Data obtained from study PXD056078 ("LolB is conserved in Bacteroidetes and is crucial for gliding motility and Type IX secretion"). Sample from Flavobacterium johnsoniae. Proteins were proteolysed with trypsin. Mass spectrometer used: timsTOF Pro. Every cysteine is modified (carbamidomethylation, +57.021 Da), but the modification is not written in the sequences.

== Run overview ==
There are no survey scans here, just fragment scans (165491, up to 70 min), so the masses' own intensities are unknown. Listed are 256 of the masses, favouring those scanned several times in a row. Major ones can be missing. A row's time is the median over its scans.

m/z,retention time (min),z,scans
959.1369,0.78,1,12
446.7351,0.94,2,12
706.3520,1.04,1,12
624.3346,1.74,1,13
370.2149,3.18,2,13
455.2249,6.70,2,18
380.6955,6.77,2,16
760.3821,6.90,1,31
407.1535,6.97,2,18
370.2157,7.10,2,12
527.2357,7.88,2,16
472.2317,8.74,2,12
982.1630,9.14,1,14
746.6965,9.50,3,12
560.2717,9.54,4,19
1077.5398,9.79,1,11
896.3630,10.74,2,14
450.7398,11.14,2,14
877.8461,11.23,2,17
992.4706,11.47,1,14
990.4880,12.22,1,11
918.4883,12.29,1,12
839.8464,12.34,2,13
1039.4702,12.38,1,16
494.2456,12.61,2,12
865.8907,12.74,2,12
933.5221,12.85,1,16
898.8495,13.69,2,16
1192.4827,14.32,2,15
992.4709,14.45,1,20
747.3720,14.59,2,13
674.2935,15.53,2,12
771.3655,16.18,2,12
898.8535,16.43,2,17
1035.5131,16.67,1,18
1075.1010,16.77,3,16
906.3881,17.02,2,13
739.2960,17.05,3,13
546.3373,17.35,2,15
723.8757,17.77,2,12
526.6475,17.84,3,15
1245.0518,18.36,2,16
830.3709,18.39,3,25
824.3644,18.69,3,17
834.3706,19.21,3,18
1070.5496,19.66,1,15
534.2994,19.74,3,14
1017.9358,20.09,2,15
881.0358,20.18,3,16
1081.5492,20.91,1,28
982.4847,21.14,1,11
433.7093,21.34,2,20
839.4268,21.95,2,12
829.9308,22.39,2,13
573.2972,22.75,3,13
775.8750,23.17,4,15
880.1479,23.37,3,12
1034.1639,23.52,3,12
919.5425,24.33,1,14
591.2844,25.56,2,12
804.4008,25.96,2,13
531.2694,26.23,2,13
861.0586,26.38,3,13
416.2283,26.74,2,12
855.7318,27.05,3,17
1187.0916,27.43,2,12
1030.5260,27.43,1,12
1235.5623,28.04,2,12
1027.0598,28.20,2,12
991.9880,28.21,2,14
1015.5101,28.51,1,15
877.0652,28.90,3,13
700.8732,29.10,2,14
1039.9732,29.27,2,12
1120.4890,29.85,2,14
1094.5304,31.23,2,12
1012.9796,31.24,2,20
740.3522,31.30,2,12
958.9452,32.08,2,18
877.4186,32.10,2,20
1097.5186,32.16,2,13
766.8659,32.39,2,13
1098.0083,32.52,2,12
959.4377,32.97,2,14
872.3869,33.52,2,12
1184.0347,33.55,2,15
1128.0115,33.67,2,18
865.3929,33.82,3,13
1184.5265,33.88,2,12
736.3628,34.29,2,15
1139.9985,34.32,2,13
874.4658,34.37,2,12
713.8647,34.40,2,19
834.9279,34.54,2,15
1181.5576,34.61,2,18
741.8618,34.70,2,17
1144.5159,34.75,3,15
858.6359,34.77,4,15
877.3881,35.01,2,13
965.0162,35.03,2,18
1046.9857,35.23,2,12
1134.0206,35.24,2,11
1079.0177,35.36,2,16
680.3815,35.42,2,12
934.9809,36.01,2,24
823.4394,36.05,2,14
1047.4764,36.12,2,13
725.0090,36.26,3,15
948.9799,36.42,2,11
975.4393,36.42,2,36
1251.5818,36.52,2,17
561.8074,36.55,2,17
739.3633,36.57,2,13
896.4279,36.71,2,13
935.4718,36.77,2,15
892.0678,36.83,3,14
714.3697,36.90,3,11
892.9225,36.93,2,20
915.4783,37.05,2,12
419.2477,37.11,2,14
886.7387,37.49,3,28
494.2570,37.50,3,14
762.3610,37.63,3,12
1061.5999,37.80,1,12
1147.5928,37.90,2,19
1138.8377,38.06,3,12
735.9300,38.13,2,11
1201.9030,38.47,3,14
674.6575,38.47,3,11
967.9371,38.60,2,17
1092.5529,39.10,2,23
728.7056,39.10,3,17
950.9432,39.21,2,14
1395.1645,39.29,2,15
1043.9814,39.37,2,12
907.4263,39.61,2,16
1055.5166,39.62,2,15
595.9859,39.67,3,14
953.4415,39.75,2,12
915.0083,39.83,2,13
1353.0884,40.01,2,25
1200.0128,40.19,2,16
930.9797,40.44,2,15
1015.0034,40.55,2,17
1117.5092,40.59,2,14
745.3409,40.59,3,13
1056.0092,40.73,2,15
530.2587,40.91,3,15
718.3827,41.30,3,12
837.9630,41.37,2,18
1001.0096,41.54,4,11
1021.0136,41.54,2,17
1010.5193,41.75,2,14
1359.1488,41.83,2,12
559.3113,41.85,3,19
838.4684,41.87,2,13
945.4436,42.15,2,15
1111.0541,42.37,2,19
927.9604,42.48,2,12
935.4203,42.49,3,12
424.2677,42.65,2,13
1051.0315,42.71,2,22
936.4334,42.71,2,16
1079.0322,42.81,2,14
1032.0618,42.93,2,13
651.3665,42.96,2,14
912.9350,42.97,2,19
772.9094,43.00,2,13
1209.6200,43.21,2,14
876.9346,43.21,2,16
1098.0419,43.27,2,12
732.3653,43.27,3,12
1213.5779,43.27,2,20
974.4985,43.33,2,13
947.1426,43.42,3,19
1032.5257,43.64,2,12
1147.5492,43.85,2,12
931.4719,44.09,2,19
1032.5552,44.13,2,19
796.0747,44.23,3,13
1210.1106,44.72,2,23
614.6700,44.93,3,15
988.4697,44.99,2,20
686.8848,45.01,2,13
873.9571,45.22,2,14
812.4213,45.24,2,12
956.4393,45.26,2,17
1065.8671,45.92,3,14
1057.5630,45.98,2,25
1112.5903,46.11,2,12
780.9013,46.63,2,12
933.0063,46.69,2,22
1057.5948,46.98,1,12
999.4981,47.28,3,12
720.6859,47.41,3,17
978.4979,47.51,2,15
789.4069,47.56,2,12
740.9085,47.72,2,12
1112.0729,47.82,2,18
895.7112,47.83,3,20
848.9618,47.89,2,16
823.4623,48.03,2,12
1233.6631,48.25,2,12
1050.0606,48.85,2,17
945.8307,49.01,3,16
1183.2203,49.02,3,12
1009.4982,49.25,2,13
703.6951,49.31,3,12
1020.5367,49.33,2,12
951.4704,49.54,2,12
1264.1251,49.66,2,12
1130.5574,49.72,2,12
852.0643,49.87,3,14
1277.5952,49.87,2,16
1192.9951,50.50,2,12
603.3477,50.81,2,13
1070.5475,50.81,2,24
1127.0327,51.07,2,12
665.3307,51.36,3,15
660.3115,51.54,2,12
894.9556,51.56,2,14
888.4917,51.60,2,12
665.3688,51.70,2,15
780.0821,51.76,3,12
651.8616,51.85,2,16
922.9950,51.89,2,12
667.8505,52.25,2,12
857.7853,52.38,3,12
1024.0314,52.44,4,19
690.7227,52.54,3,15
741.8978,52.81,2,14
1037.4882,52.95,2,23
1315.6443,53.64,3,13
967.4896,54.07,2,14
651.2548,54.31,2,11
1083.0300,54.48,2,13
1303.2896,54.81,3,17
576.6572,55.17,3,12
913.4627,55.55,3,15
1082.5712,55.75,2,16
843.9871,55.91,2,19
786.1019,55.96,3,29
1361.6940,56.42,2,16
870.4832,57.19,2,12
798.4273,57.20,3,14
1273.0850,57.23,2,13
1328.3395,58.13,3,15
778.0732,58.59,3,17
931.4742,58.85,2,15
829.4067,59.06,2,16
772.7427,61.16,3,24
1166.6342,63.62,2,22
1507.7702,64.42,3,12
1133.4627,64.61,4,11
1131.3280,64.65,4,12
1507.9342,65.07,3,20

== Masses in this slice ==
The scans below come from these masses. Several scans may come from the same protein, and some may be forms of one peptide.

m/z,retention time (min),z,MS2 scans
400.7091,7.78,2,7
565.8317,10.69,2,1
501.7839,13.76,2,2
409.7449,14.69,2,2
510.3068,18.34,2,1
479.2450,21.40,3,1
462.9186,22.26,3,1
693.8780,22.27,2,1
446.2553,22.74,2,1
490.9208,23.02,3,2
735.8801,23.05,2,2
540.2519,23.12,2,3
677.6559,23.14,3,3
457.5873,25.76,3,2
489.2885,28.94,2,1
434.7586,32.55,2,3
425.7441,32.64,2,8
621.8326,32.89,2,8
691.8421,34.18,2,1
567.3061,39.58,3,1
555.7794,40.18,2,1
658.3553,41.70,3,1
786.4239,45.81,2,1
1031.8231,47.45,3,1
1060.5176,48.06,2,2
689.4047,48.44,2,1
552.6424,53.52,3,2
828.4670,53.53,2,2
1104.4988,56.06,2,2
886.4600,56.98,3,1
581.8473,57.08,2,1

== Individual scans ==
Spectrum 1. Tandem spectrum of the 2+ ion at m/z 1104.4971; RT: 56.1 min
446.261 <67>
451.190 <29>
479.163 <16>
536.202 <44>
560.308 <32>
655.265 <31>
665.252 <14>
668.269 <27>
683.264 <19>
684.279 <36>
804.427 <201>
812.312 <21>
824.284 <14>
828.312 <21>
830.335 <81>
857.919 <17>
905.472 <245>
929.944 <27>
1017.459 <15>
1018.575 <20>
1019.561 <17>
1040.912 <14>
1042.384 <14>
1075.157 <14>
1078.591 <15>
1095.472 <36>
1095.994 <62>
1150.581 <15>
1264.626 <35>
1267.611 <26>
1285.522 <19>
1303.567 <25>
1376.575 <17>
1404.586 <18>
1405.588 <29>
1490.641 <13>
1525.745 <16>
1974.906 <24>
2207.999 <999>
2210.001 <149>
Peak assignments: 2208.00 is parent+, 905.47 is y8+, 804.43 is y7+, 830.34 is b7+, 446.26 is y4+, 1095.99 is parent-NH3++, 536.20 is b5+, 1264.63 is y11+, 560.31 is y5+, 1405.59 is b12+ M+1, 929.94 is y16++, 1018.58 is y9+, 1285.52 is b11-H2O+, 683.26 is b6+, 1404.59 is b12+, 1525.75 is y13+, 665.25 is b6-H2O+, 1042.38 is b9-NH3+
Putative peptide: AYDEGFFNDMITPFNGLEK
Assignment confidence: very strong
Source protein: 3-ketoacyl-CoA thiolase (Fjoh_3321, A5FEN3)

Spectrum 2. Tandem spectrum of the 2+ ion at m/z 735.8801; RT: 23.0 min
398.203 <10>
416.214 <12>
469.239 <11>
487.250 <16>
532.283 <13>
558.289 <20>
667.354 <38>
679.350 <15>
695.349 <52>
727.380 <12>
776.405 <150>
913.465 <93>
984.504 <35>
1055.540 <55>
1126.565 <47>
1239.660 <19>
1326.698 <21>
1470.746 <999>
Peak assignments: 1470.75 is parent+, 776.41 is y8+, 913.47 is y9+, 1055.54 is y11+, 695.35 is b8+, 1126.57 is y12+, 667.35 is a8+, 984.50 is y10+, 1326.70 is y14+, 558.29 is b7+, 1239.66 is y13+, 487.25 is b6+, 679.35 is y7+, 532.28 is y6+, 416.21 is b5+, 469.24 is b6-H2O+, 398.20 is b5-H2O+
Putative peptide: GSSLAAAHPFAATGGR
Assignment confidence: very strong
Source protein: 3-ketoacyl-CoA thiolase (Fjoh_3321, A5FEN3)

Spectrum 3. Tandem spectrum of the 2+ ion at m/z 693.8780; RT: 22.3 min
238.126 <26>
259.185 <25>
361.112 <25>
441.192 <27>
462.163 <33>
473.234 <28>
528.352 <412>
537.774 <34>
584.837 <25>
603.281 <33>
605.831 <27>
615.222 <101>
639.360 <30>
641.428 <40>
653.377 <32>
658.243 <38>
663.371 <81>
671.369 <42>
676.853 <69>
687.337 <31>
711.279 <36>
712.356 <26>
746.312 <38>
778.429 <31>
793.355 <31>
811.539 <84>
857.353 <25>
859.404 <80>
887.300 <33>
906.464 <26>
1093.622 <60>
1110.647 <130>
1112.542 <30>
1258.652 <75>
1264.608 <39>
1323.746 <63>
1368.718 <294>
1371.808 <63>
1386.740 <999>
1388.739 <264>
Peak assignments: 1386.74 is parent+, 528.35 is y5+, 1110.65 is y11+, 615.22 is b6-H2O+, 811.54 is y8+, 859.40 is b8+, 1093.62 is y11-NH3+, 641.43 is y6+, 746.31 is b7+, 462.16 is b4+, 1112.54 is b11+
Putative peptide: EM(ox)ANNGLIPGVKK
Assignment confidence: very strong
Source protein: Small ribosomal subunit protein uS14 (rpsN, A5FN08)

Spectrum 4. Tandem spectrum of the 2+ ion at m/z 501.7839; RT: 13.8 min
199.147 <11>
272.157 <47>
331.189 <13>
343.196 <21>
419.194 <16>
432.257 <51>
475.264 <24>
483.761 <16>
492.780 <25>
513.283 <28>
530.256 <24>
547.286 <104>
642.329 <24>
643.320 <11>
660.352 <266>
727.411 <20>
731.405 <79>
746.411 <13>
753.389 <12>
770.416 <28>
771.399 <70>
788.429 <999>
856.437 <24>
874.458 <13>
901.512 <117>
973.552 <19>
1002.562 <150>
Peak assignments: 788.43 is y7+, 1002.56 is parent+, 901.51 is y8+, 547.29 is y4+, 731.41 is y6+, 771.40 is y7-NH3+, 432.26 is y3+, 272.16 is b3+, 770.42 is y7-H2O+, 492.78 is parent-H2O++, 530.26 is y4-NH3+, 343.20 is b4+, 727.41 is b7+
Putative peptide: TLGAIDREK
Assignment confidence: very strong
Source protein: 3-ketoacyl-CoA thiolase (Fjoh_3321, A5FEN3)

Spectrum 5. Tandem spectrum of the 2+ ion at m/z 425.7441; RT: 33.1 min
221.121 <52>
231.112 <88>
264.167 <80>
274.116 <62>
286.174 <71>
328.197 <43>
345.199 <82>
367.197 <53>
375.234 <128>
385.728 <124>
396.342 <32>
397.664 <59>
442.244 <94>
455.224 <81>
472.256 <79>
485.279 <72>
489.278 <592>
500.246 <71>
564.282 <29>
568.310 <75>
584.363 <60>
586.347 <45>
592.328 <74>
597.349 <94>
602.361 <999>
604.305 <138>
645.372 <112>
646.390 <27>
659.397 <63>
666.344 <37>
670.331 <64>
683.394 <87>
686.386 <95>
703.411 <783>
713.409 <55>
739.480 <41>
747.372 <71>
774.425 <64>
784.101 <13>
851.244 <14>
Peak assignments: 602.36 is y5+, 703.41 is y6+, 489.28 is y4+, 375.23 is y3+, 686.39 is y6-NH3+, 231.11 is b2-H2O+, 472.26 is y4-NH3+, 584.36 is y5-H2O+
Putative peptide: FTLNLSR
Assignment confidence: very strong
Source protein: Histidine kinase (SAMN05444388_102199, A0A1M5IQK4)

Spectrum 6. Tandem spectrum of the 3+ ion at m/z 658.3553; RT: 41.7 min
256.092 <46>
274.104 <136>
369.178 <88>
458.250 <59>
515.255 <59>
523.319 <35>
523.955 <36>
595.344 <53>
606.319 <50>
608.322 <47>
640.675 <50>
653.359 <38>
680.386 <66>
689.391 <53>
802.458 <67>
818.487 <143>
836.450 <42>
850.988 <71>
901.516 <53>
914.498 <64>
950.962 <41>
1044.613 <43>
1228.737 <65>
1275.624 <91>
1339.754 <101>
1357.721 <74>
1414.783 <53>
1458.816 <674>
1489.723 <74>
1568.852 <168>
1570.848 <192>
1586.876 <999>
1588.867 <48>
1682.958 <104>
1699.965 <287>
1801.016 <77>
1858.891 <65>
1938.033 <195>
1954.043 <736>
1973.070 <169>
Peak assignments: 1586.88 is y14+, 1458.82 is y13+, 1699.97 is y15+, 1973.07 is parent+, 1568.85 is y14-H2O+, 274.10 is b3+, 1682.96 is y15-NH3+, 1339.75 is y12-H2O+, 369.18 is b4-H2O+, 1801.02 is y16+, 802.46 is y7+, 1228.74 is y11+, 515.26 is b5+, 689.39 is y6+, 256.09 is b3-H2O+, 1044.61 is y9+
Putative peptide: DGTLQTEALNKLNELSVK
Assignment confidence: strong
Source protein: Uncharacterized metal-binding protein YceD, DUF177 family (SAMN05444388_111147, A0A1M5TIU1)

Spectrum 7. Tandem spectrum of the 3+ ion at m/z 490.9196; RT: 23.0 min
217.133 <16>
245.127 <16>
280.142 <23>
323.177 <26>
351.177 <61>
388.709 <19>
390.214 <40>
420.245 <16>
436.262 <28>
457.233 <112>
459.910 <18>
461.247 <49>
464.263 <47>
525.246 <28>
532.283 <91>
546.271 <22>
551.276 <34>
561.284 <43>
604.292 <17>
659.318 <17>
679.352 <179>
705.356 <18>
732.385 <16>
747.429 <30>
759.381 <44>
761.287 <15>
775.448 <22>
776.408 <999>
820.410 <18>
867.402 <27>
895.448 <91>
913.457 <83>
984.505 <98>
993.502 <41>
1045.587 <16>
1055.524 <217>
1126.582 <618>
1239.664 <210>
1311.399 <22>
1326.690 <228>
The same neutral mass as scan 2, in a different charge state and at about the same time. Recurring here: that scan's y7+, y8+, y9+, y10+, y11+, y12+, y13+ and y14+.
Peak assignments: 776.41 is y8+, 1126.58 is y12+, 1326.69 is y14+, 1055.52 is y11+, 1239.66 is y13+, 679.35 is y7+, 457.23 is y9++, 984.51 is y10+, 532.28 is y6+, 895.45 is y9-H2O+, 913.46 is y9+, 351.18 is internal AAAH, 461.25 is y5+, 759.38 is y8-NH3+, 390.21 is y4+, 280.14 is internal AAH, 388.71 is y8++, 245.13 is internal PF, 217.13 is internal PF-CO
Putative peptide: GSSLAAAHPFAATGGR
Assignment confidence: very strong
Source protein: 3-ketoacyl-CoA thiolase (Fjoh_3321, A5FEN3)

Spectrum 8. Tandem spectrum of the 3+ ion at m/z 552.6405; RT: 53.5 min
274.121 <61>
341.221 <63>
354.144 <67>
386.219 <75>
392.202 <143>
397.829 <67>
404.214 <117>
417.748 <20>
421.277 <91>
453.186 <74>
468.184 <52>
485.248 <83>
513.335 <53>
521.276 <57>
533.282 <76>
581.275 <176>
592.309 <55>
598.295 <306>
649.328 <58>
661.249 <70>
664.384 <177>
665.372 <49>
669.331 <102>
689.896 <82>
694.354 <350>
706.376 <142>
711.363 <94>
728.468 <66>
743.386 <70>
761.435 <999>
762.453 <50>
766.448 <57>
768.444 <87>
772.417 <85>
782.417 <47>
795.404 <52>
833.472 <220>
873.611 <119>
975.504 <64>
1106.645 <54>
Peak assignments: 761.44 is y7+, 694.35 is b6-NH3+, 598.30 is b5+, 664.38 is y6+, 581.28 is b5-NH3+, 533.28 is y5-H2O+, 386.22 is y4-H2O+, 354.14 is b3-NH3+, 341.22 is internal NLL, 468.18 is b4-NH3+, 762.45 is y14-H2O++
Putative peptide: NQQNLLLAPLFAASR
Assignment confidence: weak
Source protein: 3-ketoacyl-CoA thiolase (Fjoh_3321, A5FEN3), if the peptide is right

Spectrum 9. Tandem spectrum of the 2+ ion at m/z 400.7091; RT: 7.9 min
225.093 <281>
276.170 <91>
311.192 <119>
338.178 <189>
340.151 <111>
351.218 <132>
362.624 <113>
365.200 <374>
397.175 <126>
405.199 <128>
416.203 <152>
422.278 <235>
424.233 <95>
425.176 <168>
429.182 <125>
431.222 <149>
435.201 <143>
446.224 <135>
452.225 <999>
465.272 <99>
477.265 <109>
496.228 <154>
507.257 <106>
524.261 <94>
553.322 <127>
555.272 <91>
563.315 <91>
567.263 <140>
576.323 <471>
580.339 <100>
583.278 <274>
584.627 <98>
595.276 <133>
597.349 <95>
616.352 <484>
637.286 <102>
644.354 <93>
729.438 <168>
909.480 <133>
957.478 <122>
Peak assignments: 452.23 is b4+, 576.32 is y5+, 338.18 is b3+, 435.20 is b4-NH3+, 637.29 is b6-NH3+, 424.23 is a4+
Putative peptide: SHLNMAK
Assignment confidence: strong
Source protein: 3-ketoacyl-CoA thiolase (Fjoh_3321, A5FEN3)

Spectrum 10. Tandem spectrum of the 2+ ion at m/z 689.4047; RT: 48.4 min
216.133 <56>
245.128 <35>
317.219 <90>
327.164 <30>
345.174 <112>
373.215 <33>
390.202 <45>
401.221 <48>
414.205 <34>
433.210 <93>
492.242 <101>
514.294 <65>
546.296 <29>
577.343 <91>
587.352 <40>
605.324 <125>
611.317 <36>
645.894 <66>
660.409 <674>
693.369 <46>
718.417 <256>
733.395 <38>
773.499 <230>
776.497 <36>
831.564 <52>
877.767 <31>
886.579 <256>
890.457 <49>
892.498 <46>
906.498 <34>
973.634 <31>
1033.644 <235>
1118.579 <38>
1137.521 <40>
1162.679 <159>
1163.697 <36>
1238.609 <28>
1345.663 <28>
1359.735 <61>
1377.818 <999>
Peak assignments: 1377.82 is parent+, 660.41 is y6+, 886.58 is y8+, 718.42 is b6+, 1033.64 is y9+, 773.50 is y7+, 1162.68 is y10+, 605.32 is b5+, 345.17 is b3+, 492.24 is b4+, 317.22 is y3+, 645.89 is y11++, 216.13 is b2+, 401.22 is internal PFVG, 390.20 is internal EFL, 245.13 is internal PF, 327.16 is b3-H2O+
Putative peptide: SKEFLIPFVGLK
Assignment confidence: strong
Source protein: Uncharacterized metal-binding protein YceD, DUF177 family (SAMN05444388_111147, A0A1M5TIU1)

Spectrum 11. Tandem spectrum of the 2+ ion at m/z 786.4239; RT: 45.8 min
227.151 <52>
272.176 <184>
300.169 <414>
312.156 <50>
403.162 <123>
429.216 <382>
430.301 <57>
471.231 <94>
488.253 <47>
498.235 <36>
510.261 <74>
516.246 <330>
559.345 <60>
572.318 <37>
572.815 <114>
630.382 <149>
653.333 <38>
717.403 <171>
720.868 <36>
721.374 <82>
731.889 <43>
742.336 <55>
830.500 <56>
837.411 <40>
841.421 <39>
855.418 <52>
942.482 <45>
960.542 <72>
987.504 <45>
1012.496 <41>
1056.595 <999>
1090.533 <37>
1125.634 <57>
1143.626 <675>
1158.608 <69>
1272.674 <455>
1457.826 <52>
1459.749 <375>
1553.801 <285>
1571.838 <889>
Peak assignments: 1056.60 is y10+, 1571.84 is parent+, 1143.63 is y11+, 1272.67 is y12+, 300.17 is b2+, 429.22 is b3+, 516.25 is b4+, 272.18 is a2+, 717.40 is y7+, 630.38 is y6+, 403.16 is internal WES, 721.37 is y13-NH3++, 559.35 is y5+, 430.30 is y4+, 1125.63 is y11-H2O+, 830.50 is y8+, 742.34 is b6+, 855.42 is b7+, 488.25 is a4+, 837.41 is b7-H2O+, 572.32 is y11++, 498.24 is b4-H2O+, 720.87 is y13-H2O++
Putative peptide: IWESPELSAELGLK
Assignment confidence: very strong
Source protein: 3-ketoacyl-CoA thiolase (Fjoh_3321, A5FEN3)

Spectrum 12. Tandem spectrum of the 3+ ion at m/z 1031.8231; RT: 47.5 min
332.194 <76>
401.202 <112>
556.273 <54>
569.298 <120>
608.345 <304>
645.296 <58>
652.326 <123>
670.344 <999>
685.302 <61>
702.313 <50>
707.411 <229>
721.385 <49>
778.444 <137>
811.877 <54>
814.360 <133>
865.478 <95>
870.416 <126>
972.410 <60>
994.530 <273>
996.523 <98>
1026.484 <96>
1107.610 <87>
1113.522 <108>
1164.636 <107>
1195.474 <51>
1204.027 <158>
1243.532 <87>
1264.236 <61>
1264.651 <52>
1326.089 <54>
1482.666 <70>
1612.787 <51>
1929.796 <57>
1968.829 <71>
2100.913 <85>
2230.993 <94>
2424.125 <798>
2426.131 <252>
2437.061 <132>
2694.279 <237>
Peak assignments: 670.34 is b7+, 2424.13 is y22+, 608.35 is y5+, 994.53 is y9+, 707.41 is y6+, 1204.03 is y22-NH3++, 778.44 is y7+, 870.42 is y16++, 652.33 is b7-H2O+, 569.30 is b6+, 401.20 is b4+, 1164.64 is y11+, 865.48 is y8+, 1107.61 is y10+, 332.19 is y3+, 1968.83 is b19-H2O+, 1482.67 is b14+, 685.30 is internal PACDLQ, 1929.80 is b18+
Putative peptide: TALDPATPACDLQQACDTGIESAVYIANK
Assignment confidence: strong
Source protein: 3-ketoacyl-CoA thiolase (Fjoh_3321, A5FEN3)

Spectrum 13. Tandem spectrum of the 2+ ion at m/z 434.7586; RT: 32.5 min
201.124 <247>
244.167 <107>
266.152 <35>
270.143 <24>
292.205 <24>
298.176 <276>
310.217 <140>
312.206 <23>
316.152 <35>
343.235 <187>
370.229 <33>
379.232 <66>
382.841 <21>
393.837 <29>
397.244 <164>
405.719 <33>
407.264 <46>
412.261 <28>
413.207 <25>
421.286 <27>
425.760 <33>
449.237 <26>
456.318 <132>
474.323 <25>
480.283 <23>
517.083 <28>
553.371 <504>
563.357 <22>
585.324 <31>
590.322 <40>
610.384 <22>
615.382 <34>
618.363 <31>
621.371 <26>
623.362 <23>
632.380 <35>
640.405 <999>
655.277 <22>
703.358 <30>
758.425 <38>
Peak assignments: 640.41 is y6+, 553.37 is y5+, 298.18 is internal LSP, 201.12 is a2+, 343.24 is y3+, 397.24 is internal SPLV, 456.32 is y4+, 244.17 is y2+, 407.26 is internal PLVP, 316.15 is b3+, 425.76 is parent-H2O++, 413.21 is b4+
Putative peptide: DLSPLVPK
Assignment confidence: very strong
Source protein: 3-ketoacyl-CoA thiolase (Fjoh_3321, A5FEN3)

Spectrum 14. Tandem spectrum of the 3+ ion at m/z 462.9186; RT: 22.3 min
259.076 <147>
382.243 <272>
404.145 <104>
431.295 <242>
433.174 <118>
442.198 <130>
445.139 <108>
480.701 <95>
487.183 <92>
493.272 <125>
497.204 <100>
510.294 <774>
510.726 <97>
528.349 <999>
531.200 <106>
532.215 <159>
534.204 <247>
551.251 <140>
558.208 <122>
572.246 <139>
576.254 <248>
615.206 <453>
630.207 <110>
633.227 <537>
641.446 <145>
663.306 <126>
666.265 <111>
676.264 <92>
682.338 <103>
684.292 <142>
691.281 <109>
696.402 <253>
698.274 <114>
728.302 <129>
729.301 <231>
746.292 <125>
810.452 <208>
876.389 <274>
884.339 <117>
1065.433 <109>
Peak assignments: 528.35 is y5+, 633.23 is b6+, 382.24 is internal PGVK, 431.30 is y4+, 729.30 is b7-NH3+, 259.08 is b2-H2O+, 641.45 is y6+, 728.30 is b7-H2O+, 558.21 is b5-H2O+, 445.14 is b4-NH3+
Putative peptide: EM(ox)ANNGLIPGVKK
Assignment confidence: strong
Source protein: Small ribosomal subunit protein uS14 (rpsN, A5FN08)

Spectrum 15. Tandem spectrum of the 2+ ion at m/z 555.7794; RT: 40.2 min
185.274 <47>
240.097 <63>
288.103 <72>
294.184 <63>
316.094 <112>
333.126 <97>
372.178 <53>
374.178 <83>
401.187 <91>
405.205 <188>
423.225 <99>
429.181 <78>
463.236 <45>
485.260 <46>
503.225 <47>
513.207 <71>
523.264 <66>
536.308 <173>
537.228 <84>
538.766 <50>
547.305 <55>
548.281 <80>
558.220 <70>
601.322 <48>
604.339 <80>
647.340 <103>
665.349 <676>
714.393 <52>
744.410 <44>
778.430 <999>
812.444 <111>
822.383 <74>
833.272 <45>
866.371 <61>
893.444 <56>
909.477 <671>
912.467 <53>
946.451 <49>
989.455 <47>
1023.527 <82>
Peak assignments: 778.43 is y6+, 665.35 is y5+, 909.48 is y7+, 536.31 is y4+, 316.09 is b3-NH3+, 647.34 is y5-H2O+, 423.23 is y3+, 333.13 is b3+, 374.18 is internal MLE, 1023.53 is y8+, 429.18 is b4-NH3+, 558.22 is b5-NH3+, 294.18 is y2+, 372.18 is internal ELE, 946.45 is b8-H2O+, 485.26 is internal LELE
Putative peptide: SNMLELEFK
Assignment confidence: very strong
Source protein: Uncharacterized metal-binding protein YceD, DUF177 family (SAMN05444388_111147, A0A1M5TIU1)

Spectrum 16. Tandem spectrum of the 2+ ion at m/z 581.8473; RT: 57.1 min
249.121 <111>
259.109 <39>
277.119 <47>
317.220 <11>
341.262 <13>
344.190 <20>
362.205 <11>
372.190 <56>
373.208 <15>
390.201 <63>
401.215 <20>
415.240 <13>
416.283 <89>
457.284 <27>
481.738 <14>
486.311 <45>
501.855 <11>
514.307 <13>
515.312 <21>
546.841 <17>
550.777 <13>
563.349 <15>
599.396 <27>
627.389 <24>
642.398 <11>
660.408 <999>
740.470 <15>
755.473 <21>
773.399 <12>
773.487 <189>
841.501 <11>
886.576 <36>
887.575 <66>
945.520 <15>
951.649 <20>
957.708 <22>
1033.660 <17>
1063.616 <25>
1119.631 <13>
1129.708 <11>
Compared with scan 10, this peptide measures about 215.11 Da lighter. Recurring here: that scan's y3+, y6+, y7+, y8+ and y9+. Moved by the same mass: scan 10's b4+ to 277.12 (b2+ here), b5+ to 390.20 (b3+ here).
Peak assignments: 660.41 is y6+, 773.49 is y7+, 249.12 is a2+, 416.28 is y4+, 390.20 is b3+, 372.19 is b3-H2O+, 277.12 is b2+, 259.11 is b2-H2O+, 886.58 is y8+, 457.28 is internal IPFV, 401.22 is internal PFVG, 1033.66 is y9+, 563.35 is y5+, 362.21 is a3+, 317.22 is y3+
Putative peptide: EFLIPFVGLK
Assignment confidence: very strong
Source protein: Uncharacterized metal-binding protein YceD, DUF177 family (SAMN05444388_111147, A0A1M5TIU1)

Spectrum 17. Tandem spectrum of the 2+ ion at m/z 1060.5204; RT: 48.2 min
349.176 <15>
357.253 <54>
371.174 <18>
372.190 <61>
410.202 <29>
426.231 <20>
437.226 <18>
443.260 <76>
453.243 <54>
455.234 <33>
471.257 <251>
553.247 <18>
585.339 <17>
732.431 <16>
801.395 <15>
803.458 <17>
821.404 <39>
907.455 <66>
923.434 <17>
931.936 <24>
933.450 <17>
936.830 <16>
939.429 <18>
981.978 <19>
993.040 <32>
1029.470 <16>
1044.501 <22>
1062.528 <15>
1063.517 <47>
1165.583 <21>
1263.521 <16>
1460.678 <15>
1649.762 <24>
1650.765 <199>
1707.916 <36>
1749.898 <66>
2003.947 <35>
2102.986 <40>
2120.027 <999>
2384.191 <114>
Peak assignments: 2120.03 is parent+, 471.26 is b5+, 443.26 is a5+, 372.19 is b4+, 357.25 is y3+, 453.24 is b5-H2O+, 1063.52 is y9+, 1649.76 is y14+, 931.94 is y16++, 939.43 is b9-NH3+, 923.43 is y16-NH3++, 732.43 is y6+
Putative peptide: GTVNVPCDLTSEDFDLPLK
Assignment confidence: strong
Source protein: Uncharacterized metal-binding protein YceD, DUF177 family (SAMN05444388_111147, A0A1M5TIU1)

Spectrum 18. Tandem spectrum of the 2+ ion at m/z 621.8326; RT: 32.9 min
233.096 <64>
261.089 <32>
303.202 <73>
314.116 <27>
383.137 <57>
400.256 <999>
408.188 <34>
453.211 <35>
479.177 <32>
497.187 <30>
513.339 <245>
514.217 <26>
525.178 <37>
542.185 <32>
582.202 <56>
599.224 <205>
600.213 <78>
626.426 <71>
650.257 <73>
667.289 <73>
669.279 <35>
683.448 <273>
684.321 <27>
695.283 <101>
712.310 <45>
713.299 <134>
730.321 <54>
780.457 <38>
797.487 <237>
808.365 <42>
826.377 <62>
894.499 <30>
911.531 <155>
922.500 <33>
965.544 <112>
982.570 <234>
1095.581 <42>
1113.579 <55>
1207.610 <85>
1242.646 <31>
Peak assignments: 400.26 is y4+, 683.45 is y7+, 513.34 is y5+, 797.49 is y8+, 982.57 is y10+, 599.22 is b6-H2O+, 911.53 is y9+, 713.30 is b7-NH3+, 965.54 is y10-NH3+, 600.21 is b6-NH3+, 303.20 is y3+, 626.43 is y6+, 233.10 is a2+, 826.38 is b8-NH3+, 730.32 is b7+, 712.31 is b7-H2O+, 780.46 is y8-NH3+, 261.09 is b2+, 1242.65 is parent+, 894.50 is y9-NH3+, 314.12 is b3-H2O+
Putative peptide: EMANNGLIPGVK
Assignment confidence: very strong
Source protein: Small ribosomal subunit protein uS14 (rpsN, A5FN08)

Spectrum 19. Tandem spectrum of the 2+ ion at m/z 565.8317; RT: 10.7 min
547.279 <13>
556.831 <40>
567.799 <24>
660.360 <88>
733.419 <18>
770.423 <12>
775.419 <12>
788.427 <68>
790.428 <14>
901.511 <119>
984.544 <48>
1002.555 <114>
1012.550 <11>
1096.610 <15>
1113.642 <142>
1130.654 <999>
Relative to scan 4, this peptide measures about 128.10 Da heavier. The peaks in common include that scan's y4+, y7+ and y8+.
Peak assignments: 1130.65 is parent+, 901.51 is y8+, 1002.56 is y9+, 660.36 is y5+, 788.43 is y7+, 984.54 is b9+, 556.83 is parent-H2O++, 547.28 is y4+, 770.42 is y7-H2O+
Putative peptide: KTLGAIDREK
Assignment confidence: very strong
Source protein: 3-ketoacyl-CoA thiolase (Fjoh_3321, A5FEN3)

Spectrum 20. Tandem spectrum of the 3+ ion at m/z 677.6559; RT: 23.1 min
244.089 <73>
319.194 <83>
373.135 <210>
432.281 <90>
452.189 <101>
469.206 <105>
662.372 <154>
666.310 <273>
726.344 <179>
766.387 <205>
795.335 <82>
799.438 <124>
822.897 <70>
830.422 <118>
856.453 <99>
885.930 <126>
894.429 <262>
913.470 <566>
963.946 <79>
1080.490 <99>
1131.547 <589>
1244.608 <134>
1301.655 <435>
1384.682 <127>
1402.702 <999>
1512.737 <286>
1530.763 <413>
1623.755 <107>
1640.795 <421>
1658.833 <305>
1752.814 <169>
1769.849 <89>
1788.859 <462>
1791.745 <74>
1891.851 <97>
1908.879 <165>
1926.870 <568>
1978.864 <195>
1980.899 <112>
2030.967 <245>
Peak assignments: 1402.70 is y14+, 1131.55 is y11+, 913.47 is y9+, 1301.66 is y13+, 1640.80 is y16-H2O+, 1530.76 is y15+, 1658.83 is y16+, 1512.74 is y15-H2O+, 894.43 is y17++, 373.14 is b3+, 662.37 is y6+, 1244.61 is y12+, 1384.68 is y14-H2O+, 885.93 is y17-NH3++, 799.44 is y7+, 856.45 is y8+, 432.28 is y4+, 1769.85 is y17-H2O+, 319.19 is y3+, 244.09 is b2+
Putative peptide: NEEQQTGLSMGGHTEITAK
Assignment confidence: very strong
Source protein: 3-ketoacyl-CoA thiolase (Fjoh_3321, A5FEN3)

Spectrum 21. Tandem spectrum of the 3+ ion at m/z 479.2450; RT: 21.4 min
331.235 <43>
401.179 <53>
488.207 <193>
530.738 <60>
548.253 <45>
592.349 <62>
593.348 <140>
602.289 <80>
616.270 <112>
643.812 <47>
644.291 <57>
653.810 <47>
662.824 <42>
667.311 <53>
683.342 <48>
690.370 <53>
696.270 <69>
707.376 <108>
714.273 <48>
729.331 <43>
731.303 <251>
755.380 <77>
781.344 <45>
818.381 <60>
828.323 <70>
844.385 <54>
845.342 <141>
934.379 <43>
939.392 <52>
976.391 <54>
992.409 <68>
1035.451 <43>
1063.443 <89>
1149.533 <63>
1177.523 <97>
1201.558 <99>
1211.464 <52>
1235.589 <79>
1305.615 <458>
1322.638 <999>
Peak assignments: 1322.64 is y11+, 1305.62 is y11-NH3+, 707.38 is y6+, 592.35 is y5+, 844.39 is b7+, 401.18 is internal RED, 331.24 is y3+
Putative peptide: ISREDQDNFALK
Assignment confidence: strong
Source protein: 3-ketoacyl-CoA thiolase (Fjoh_3321, A5FEN3)

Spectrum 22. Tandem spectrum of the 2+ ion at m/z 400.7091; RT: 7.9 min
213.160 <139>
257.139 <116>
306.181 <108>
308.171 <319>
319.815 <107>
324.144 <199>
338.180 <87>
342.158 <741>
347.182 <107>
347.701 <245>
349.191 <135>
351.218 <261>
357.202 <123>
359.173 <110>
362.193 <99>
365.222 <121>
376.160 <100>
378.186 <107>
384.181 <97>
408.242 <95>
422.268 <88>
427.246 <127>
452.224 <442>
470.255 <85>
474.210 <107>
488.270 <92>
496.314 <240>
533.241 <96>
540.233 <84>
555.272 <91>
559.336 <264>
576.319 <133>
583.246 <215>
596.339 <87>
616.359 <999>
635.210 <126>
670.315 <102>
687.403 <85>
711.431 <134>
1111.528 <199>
The same precursor as scan 9 and at about the same time. Shared peaks include that scan's b3+, b4+ and y5+.
Peak assignments: 452.22 is b4+, 349.19 is y3+, 576.32 is y5+, 338.18 is b3+
Putative peptide: SHLNMAK
Assignment confidence: strong
Source protein: 3-ketoacyl-CoA thiolase (Fjoh_3321, A5FEN3)

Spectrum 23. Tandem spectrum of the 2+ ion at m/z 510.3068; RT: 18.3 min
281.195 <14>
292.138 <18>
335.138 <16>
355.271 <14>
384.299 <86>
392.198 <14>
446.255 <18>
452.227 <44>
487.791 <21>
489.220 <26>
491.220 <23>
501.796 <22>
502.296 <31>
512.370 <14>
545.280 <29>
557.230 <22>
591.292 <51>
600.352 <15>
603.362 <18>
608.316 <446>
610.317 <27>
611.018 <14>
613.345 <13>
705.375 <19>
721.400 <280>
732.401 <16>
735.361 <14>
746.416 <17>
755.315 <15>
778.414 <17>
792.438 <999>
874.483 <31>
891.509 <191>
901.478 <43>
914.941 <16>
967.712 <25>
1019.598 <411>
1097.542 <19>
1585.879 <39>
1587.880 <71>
Peak assignments: 792.44 is y7+, 608.32 is y5+, 1019.60 is parent+, 721.40 is y6+, 891.51 is y8+, 591.29 is y5-NH3+, 452.23 is y3+, 874.48 is y8-NH3+, 501.80 is parent-NH3++, 446.26 is y8++, 335.14 is internal GYN, 281.20 is b3-H2O+
Putative peptide: KVAIVGYNR
Assignment confidence: very strong
Source protein: 3-ketoacyl-CoA thiolase (Fjoh_3321, A5FEN3)

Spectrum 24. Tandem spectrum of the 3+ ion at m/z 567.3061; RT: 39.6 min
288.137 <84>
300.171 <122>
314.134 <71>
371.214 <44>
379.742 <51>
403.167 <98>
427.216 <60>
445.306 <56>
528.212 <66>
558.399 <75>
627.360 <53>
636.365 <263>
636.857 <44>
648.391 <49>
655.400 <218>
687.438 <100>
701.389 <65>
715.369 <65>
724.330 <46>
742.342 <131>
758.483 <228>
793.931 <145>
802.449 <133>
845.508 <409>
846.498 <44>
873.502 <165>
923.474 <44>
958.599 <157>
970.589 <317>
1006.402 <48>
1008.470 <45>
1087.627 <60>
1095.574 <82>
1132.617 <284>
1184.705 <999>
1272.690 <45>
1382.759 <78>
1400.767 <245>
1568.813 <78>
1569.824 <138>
Relative to scan 11, the neutral mass is about 128.06 Da heavier. The peaks in common include that scan's b2+ and b6+. Moved by the same mass, divided by the ion's charge: that scan's y11++ to 636.37 (y12++ here), y12+ to 1400.77 (y13+ here).
Peak assignments: 1184.71 is y11+, 845.51 is y8+, 636.37 is y12++, 1400.77 is y13+, 758.48 is y7+, 958.60 is y9+, 793.93 is y14++, 1569.82 is y14-NH3+, 742.34 is b6+, 300.17 is b2+, 687.44 is y6+, 1382.76 is y13-H2O+, 1568.81 is y14-H2O+, 558.40 is y5+, 314.13 is internal ESP, 427.22 is internal SPEL, 1087.63 is y10+, 445.31 is y4+, 627.36 is y12-H2O++, 379.74 is y7++, 724.33 is b6-H2O+
Putative peptide: IWESPELSAELGLKK
Assignment confidence: strong
Source protein: 3-ketoacyl-CoA thiolase (Fjoh_3321, A5FEN3)

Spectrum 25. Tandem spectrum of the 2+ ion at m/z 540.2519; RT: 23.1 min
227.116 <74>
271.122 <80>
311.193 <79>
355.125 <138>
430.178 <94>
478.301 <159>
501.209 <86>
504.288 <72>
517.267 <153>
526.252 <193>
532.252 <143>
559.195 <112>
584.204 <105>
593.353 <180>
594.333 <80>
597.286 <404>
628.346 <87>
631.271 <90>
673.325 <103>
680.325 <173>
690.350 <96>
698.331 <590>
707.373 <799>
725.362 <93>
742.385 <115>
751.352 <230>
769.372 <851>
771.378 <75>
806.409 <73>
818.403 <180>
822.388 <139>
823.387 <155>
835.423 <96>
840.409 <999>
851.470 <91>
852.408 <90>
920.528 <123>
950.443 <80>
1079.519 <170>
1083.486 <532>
Peak assignments: 707.37 is y6+, 818.40 is y7-NH3+, 478.30 is y4+, 355.13 is b3-H2O+, 584.20 is b5-H2O+, 835.42 is y7+, 690.35 is y6-NH3+, 950.44 is y8+
Putative peptide: EDQDNFALK
Assignment confidence: very strong
Source protein: 3-ketoacyl-CoA thiolase (Fjoh_3321, A5FEN3)

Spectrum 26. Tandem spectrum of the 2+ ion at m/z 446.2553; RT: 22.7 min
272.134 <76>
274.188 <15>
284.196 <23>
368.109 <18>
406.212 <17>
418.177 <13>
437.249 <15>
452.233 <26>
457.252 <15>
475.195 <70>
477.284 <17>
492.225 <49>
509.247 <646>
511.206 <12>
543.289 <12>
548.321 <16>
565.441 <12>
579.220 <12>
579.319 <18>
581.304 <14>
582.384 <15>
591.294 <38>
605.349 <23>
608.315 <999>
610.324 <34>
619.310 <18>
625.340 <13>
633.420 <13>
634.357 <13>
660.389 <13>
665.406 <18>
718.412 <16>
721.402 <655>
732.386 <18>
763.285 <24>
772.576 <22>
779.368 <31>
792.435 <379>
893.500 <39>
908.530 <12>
Relative to scan 23, the neutral mass is about 128.10 Da lighter. Recurring here: that scan's y3+, y5+, y6+ and y7+.
Peak assignments: 608.32 is y5+, 721.40 is y6+, 509.25 is y4+, 792.44 is y7+, 272.13 is y2-NH3+, 492.23 is y4-NH3+, 591.29 is y5-NH3+, 452.23 is y3+, 284.20 is b3+, 437.25 is parent-H2O++
Putative peptide: VAIVGYNR
Assignment confidence: very strong
Source protein: 3-ketoacyl-CoA thiolase (Fjoh_3321, A5FEN3)

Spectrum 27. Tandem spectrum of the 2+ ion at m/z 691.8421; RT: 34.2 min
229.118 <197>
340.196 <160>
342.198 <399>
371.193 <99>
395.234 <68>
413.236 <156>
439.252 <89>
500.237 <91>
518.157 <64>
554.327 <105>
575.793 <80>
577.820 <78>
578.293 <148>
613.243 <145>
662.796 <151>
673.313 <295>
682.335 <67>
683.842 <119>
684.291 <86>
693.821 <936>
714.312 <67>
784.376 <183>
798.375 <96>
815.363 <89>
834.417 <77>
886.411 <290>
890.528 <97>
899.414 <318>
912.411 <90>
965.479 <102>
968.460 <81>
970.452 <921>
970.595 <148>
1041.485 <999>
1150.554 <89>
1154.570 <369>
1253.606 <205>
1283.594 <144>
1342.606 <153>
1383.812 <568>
Peak assignments: 1041.49 is y10+, 970.45 is y9+, 342.20 is b3+, 1154.57 is y11+, 899.41 is y8+, 229.12 is b2+, 784.38 is y7+, 340.20 is y3+, 413.24 is b4+, 1283.59 is y12+, 554.33 is y5+, 371.19 is internal IAAD, 912.41 is b9-H2O+, 395.23 is b4-H2O+
Putative peptide: VEIAADDDTILAH
Assignment confidence: very strong
Source protein: MFS transporter, DHA1 family, bicyclomycin/chloramphenicol resistance protein (SAMN05444388_110133, A0A1M5SUJ7)

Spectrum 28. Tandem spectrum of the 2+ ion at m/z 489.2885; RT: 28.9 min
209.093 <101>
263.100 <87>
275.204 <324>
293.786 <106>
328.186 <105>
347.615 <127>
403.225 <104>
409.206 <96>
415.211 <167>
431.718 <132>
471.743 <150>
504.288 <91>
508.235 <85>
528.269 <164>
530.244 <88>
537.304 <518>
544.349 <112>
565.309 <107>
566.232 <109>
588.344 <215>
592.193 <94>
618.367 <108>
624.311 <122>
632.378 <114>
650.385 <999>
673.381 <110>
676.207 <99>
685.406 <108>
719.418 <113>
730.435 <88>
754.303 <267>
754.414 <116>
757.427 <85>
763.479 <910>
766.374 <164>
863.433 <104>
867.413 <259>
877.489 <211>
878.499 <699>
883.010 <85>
Peak assignments: 650.39 is y5+, 763.48 is y6+, 878.50 is y7+, 537.30 is y4+, 275.20 is y2+, 588.34 is b5+, 632.38 is y5-H2O+, 328.19 is b3+
Putative peptide: VDLIFDKK
Assignment confidence: very strong
Source protein: Uncharacterized metal-binding protein YceD, DUF177 family (SAMN05444388_111147, A0A1M5TIU1)

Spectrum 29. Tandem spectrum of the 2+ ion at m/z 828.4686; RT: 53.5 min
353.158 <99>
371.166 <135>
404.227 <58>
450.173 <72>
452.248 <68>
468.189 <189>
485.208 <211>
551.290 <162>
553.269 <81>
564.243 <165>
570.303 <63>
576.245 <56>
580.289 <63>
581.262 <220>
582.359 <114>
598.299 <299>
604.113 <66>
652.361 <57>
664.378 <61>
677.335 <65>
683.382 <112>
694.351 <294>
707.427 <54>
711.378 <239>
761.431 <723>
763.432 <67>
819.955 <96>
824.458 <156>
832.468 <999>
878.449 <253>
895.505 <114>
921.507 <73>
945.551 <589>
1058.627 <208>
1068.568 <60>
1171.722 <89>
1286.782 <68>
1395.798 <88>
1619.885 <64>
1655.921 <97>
Peak assignments: 832.47 is y8+, 761.43 is y7+, 945.55 is y9+, 598.30 is b5+, 694.35 is b6-NH3+, 711.38 is b6+, 581.26 is b5-NH3+, 485.21 is b4+, 1058.63 is y10+, 468.19 is b4-NH3+, 551.29 is y5+, 824.46 is b7+, 371.17 is b3+, 895.51 is b8+, 683.38 is a6+, 353.16 is b3-H2O+, 1655.92 is parent+, 819.96 is parent-NH3++, 1171.72 is y11+, 1395.80 is y13-H2O+, 580.29 is b5-H2O+, 570.30 is a5+, 664.38 is y6+, 404.23 is y4+, 707.43 is y13++
Putative peptide: NQQNLLLAPLFAASR
Assignment confidence: very strong
Source protein: 3-ketoacyl-CoA thiolase (Fjoh_3321, A5FEN3)

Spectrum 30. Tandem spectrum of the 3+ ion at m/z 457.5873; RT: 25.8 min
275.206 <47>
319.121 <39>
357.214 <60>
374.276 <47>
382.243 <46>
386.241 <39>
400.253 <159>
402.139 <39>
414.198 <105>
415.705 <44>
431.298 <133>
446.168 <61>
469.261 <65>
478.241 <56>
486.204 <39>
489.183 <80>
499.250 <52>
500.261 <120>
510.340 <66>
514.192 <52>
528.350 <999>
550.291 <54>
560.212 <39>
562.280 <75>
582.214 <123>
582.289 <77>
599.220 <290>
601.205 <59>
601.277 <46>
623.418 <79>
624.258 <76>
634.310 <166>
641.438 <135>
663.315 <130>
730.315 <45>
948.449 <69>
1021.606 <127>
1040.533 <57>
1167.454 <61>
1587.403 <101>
Relative to scan 14, this peptide measures about 15.99 Da lighter. Shared peaks include scan 14's y4+, y5+ and y6+.
Peak assignments: 528.35 is y5+, 599.22 is b6-H2O+, 641.44 is y6+, 431.30 is y4+, 446.17 is b4+, 275.21 is y2+, 374.28 is y3+, 382.24 is internal PGVK, 730.32 is b7+, 560.21 is b5+
Putative peptide: EMANNGLIPGVKK
Assignment confidence: very strong
Source protein: Small ribosomal subunit protein uS14 (rpsN, A5FN08)

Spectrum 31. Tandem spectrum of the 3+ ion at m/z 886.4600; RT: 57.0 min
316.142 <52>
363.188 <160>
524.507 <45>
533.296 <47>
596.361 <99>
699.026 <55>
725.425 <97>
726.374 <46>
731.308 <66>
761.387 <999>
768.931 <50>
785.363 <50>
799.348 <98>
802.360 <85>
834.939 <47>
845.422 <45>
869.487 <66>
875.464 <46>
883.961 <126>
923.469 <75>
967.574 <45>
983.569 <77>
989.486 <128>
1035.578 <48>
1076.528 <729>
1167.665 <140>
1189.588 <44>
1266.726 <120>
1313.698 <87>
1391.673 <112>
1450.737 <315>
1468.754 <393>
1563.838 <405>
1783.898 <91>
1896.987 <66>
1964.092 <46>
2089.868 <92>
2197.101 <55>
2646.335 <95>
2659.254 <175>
Peak assignments: 761.39 is y7+, 1076.53 is y10+, 1563.84 is b17-H2O+, 1468.75 is b16+, 1450.74 is b16-H2O+, 363.19 is y3+, 989.49 is y9+, 1266.73 is b14+, 1391.67 is y13+, 725.43 is b7+, 1783.90 is b19+, 923.47 is y19++, 869.49 is b9+, 1896.99 is b20+, 1035.58 is b11-H2O+, 533.30 is y5+
Putative peptide: IALGQIESGIAGGVDSISDIPMAVSEK
Assignment confidence: strong
Source protein: 3-ketoacyl-CoA thiolase (Fjoh_3321, A5FEN3)

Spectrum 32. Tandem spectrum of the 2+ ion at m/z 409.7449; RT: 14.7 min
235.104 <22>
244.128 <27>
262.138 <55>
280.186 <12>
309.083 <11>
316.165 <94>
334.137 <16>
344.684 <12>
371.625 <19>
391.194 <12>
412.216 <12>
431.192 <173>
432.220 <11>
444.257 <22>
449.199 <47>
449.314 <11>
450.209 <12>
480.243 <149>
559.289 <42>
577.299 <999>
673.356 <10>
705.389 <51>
Peak assignments: 577.30 is y5+, 431.19 is internal PAFD, 480.24 is y4+, 316.17 is internal PAF, 262.14 is y2+, 705.39 is y6+, 559.29 is y5-H2O+, 244.13 is y2-H2O+, 444.26 is internal KPAF, 334.14 is internal AFD, 391.19 is y3-H2O+, 344.68 is y6-NH3++
Putative peptide: LKPAFDK
Assignment confidence: strong
Source protein: 3-ketoacyl-CoA thiolase (Fjoh_3321, A5FEN3)

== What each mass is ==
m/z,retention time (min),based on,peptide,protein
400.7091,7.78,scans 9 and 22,SHLNMAK,3-ketoacyl-CoA thiolase (A5FEN3)
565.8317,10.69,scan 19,KTLGAIDREK,3-ketoacyl-CoA thiolase (A5FEN3)
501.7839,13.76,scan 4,TLGAIDREK,3-ketoacyl-CoA thiolase (A5FEN3)
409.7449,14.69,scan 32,LKPAFDK,3-ketoacyl-CoA thiolase (A5FEN3)
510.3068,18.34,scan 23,KVAIVGYNR,3-ketoacyl-CoA thiolase (A5FEN3)
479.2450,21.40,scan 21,ISREDQDNFALK,3-ketoacyl-CoA thiolase (A5FEN3)
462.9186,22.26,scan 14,EM(ox)ANNGLIPGVKK,rpsN
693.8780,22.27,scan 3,EM(ox)ANNGLIPGVKK,rpsN
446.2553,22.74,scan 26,VAIVGYNR,3-ketoacyl-CoA thiolase (A5FEN3)
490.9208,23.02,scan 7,GSSLAAAHPFAATGGR,3-ketoacyl-CoA thiolase (A5FEN3)
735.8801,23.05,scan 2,GSSLAAAHPFAATGGR,3-ketoacyl-CoA thiolase (A5FEN3)
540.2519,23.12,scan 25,EDQDNFALK,3-ketoacyl-CoA thiolase (A5FEN3)
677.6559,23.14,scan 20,NEEQQTGLSMGGHTEITAK,3-ketoacyl-CoA thiolase (A5FEN3)
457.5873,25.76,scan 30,EMANNGLIPGVKK,rpsN
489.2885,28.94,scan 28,VDLIFDKK,"Uncharacterized metal-binding protein YceD, DUF177 family (A0A1M5TIU1)"
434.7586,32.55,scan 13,DLSPLVPK,3-ketoacyl-CoA thiolase (A5FEN3)
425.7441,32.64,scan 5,FTLNLSR,Histidine kinase (A0A1M5IQK4)
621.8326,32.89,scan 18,EMANNGLIPGVK,rpsN
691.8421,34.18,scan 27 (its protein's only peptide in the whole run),VEIAADDDTILAH,"MFS transporter, DHA1 family, bicyclomycin/chloramphenicol resistance protein (A0A1M5SUJ7) (rests on one peptide)"
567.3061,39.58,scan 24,IWESPELSAELGLKK,3-ketoacyl-CoA thiolase (A5FEN3)
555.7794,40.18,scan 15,SNMLELEFK,"Uncharacterized metal-binding protein YceD, DUF177 family (A0A1M5TIU1)"
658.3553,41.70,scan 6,DGTLQTEALNKLNELSVK,"Uncharacterized metal-binding protein YceD, DUF177 family (A0A1M5TIU1)"
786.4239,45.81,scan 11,IWESPELSAELGLK,3-ketoacyl-CoA thiolase (A5FEN3)
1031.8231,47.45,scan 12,TALDPATPACDLQQACDTGIESAVYIANK,3-ketoacyl-CoA thiolase (A5FEN3)
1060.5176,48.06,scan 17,GTVNVPCDLTSEDFDLPLK,"Uncharacterized metal-binding protein YceD, DUF177 family (A0A1M5TIU1)"
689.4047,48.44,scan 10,SKEFLIPFVGLK,"Uncharacterized metal-binding protein YceD, DUF177 family (A0A1M5TIU1)"
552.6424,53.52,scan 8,NQQNLLLAPLFAASR (uncertain),"3-ketoacyl-CoA thiolase (A5FEN3), if the peptide is right"
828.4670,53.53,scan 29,NQQNLLLAPLFAASR,3-ketoacyl-CoA thiolase (A5FEN3)
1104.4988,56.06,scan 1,AYDEGFFNDMITPFNGLEK,3-ketoacyl-CoA thiolase (A5FEN3)
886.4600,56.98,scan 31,IALGQIESGIAGGVDSISDIPMAVSEK,3-ketoacyl-CoA thiolase (A5FEN3)
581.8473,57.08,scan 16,EFLIPFVGLK,"Uncharacterized metal-binding protein YceD, DUF177 family (A0A1M5TIU1)"

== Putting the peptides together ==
- Scans 1, 2, 4, 7, 9, 11, 12, 13, 19, 20, 21, 22, 23, 24, 25, 26, 29, 31 and 32: 17 peptides of 3-ketoacyl-CoA thiolase (Fjoh_3321, A5FEN3). These scans cover residues 9-17, 79-134, 162-188, 192-229, 245-251, 303-317, 348-371 and 376-391 of its 426 residues. Scan 8 may belong here too.
- Scans 3, 14, 18 and 30: 2 peptides of Small ribosomal subunit protein uS14 (rpsN, A5FN08). These scans cover residues 74-86 of its 89 residues.
- Scans 6, 10, 15, 16, 17 and 28: 6 peptides of Uncharacterized metal-binding protein YceD, DUF177 family (SAMN05444388_111147, A0A1M5TIU1). These scans cover residues 4-15, 45-61, 64-82 and 137-154 of its 180 residues.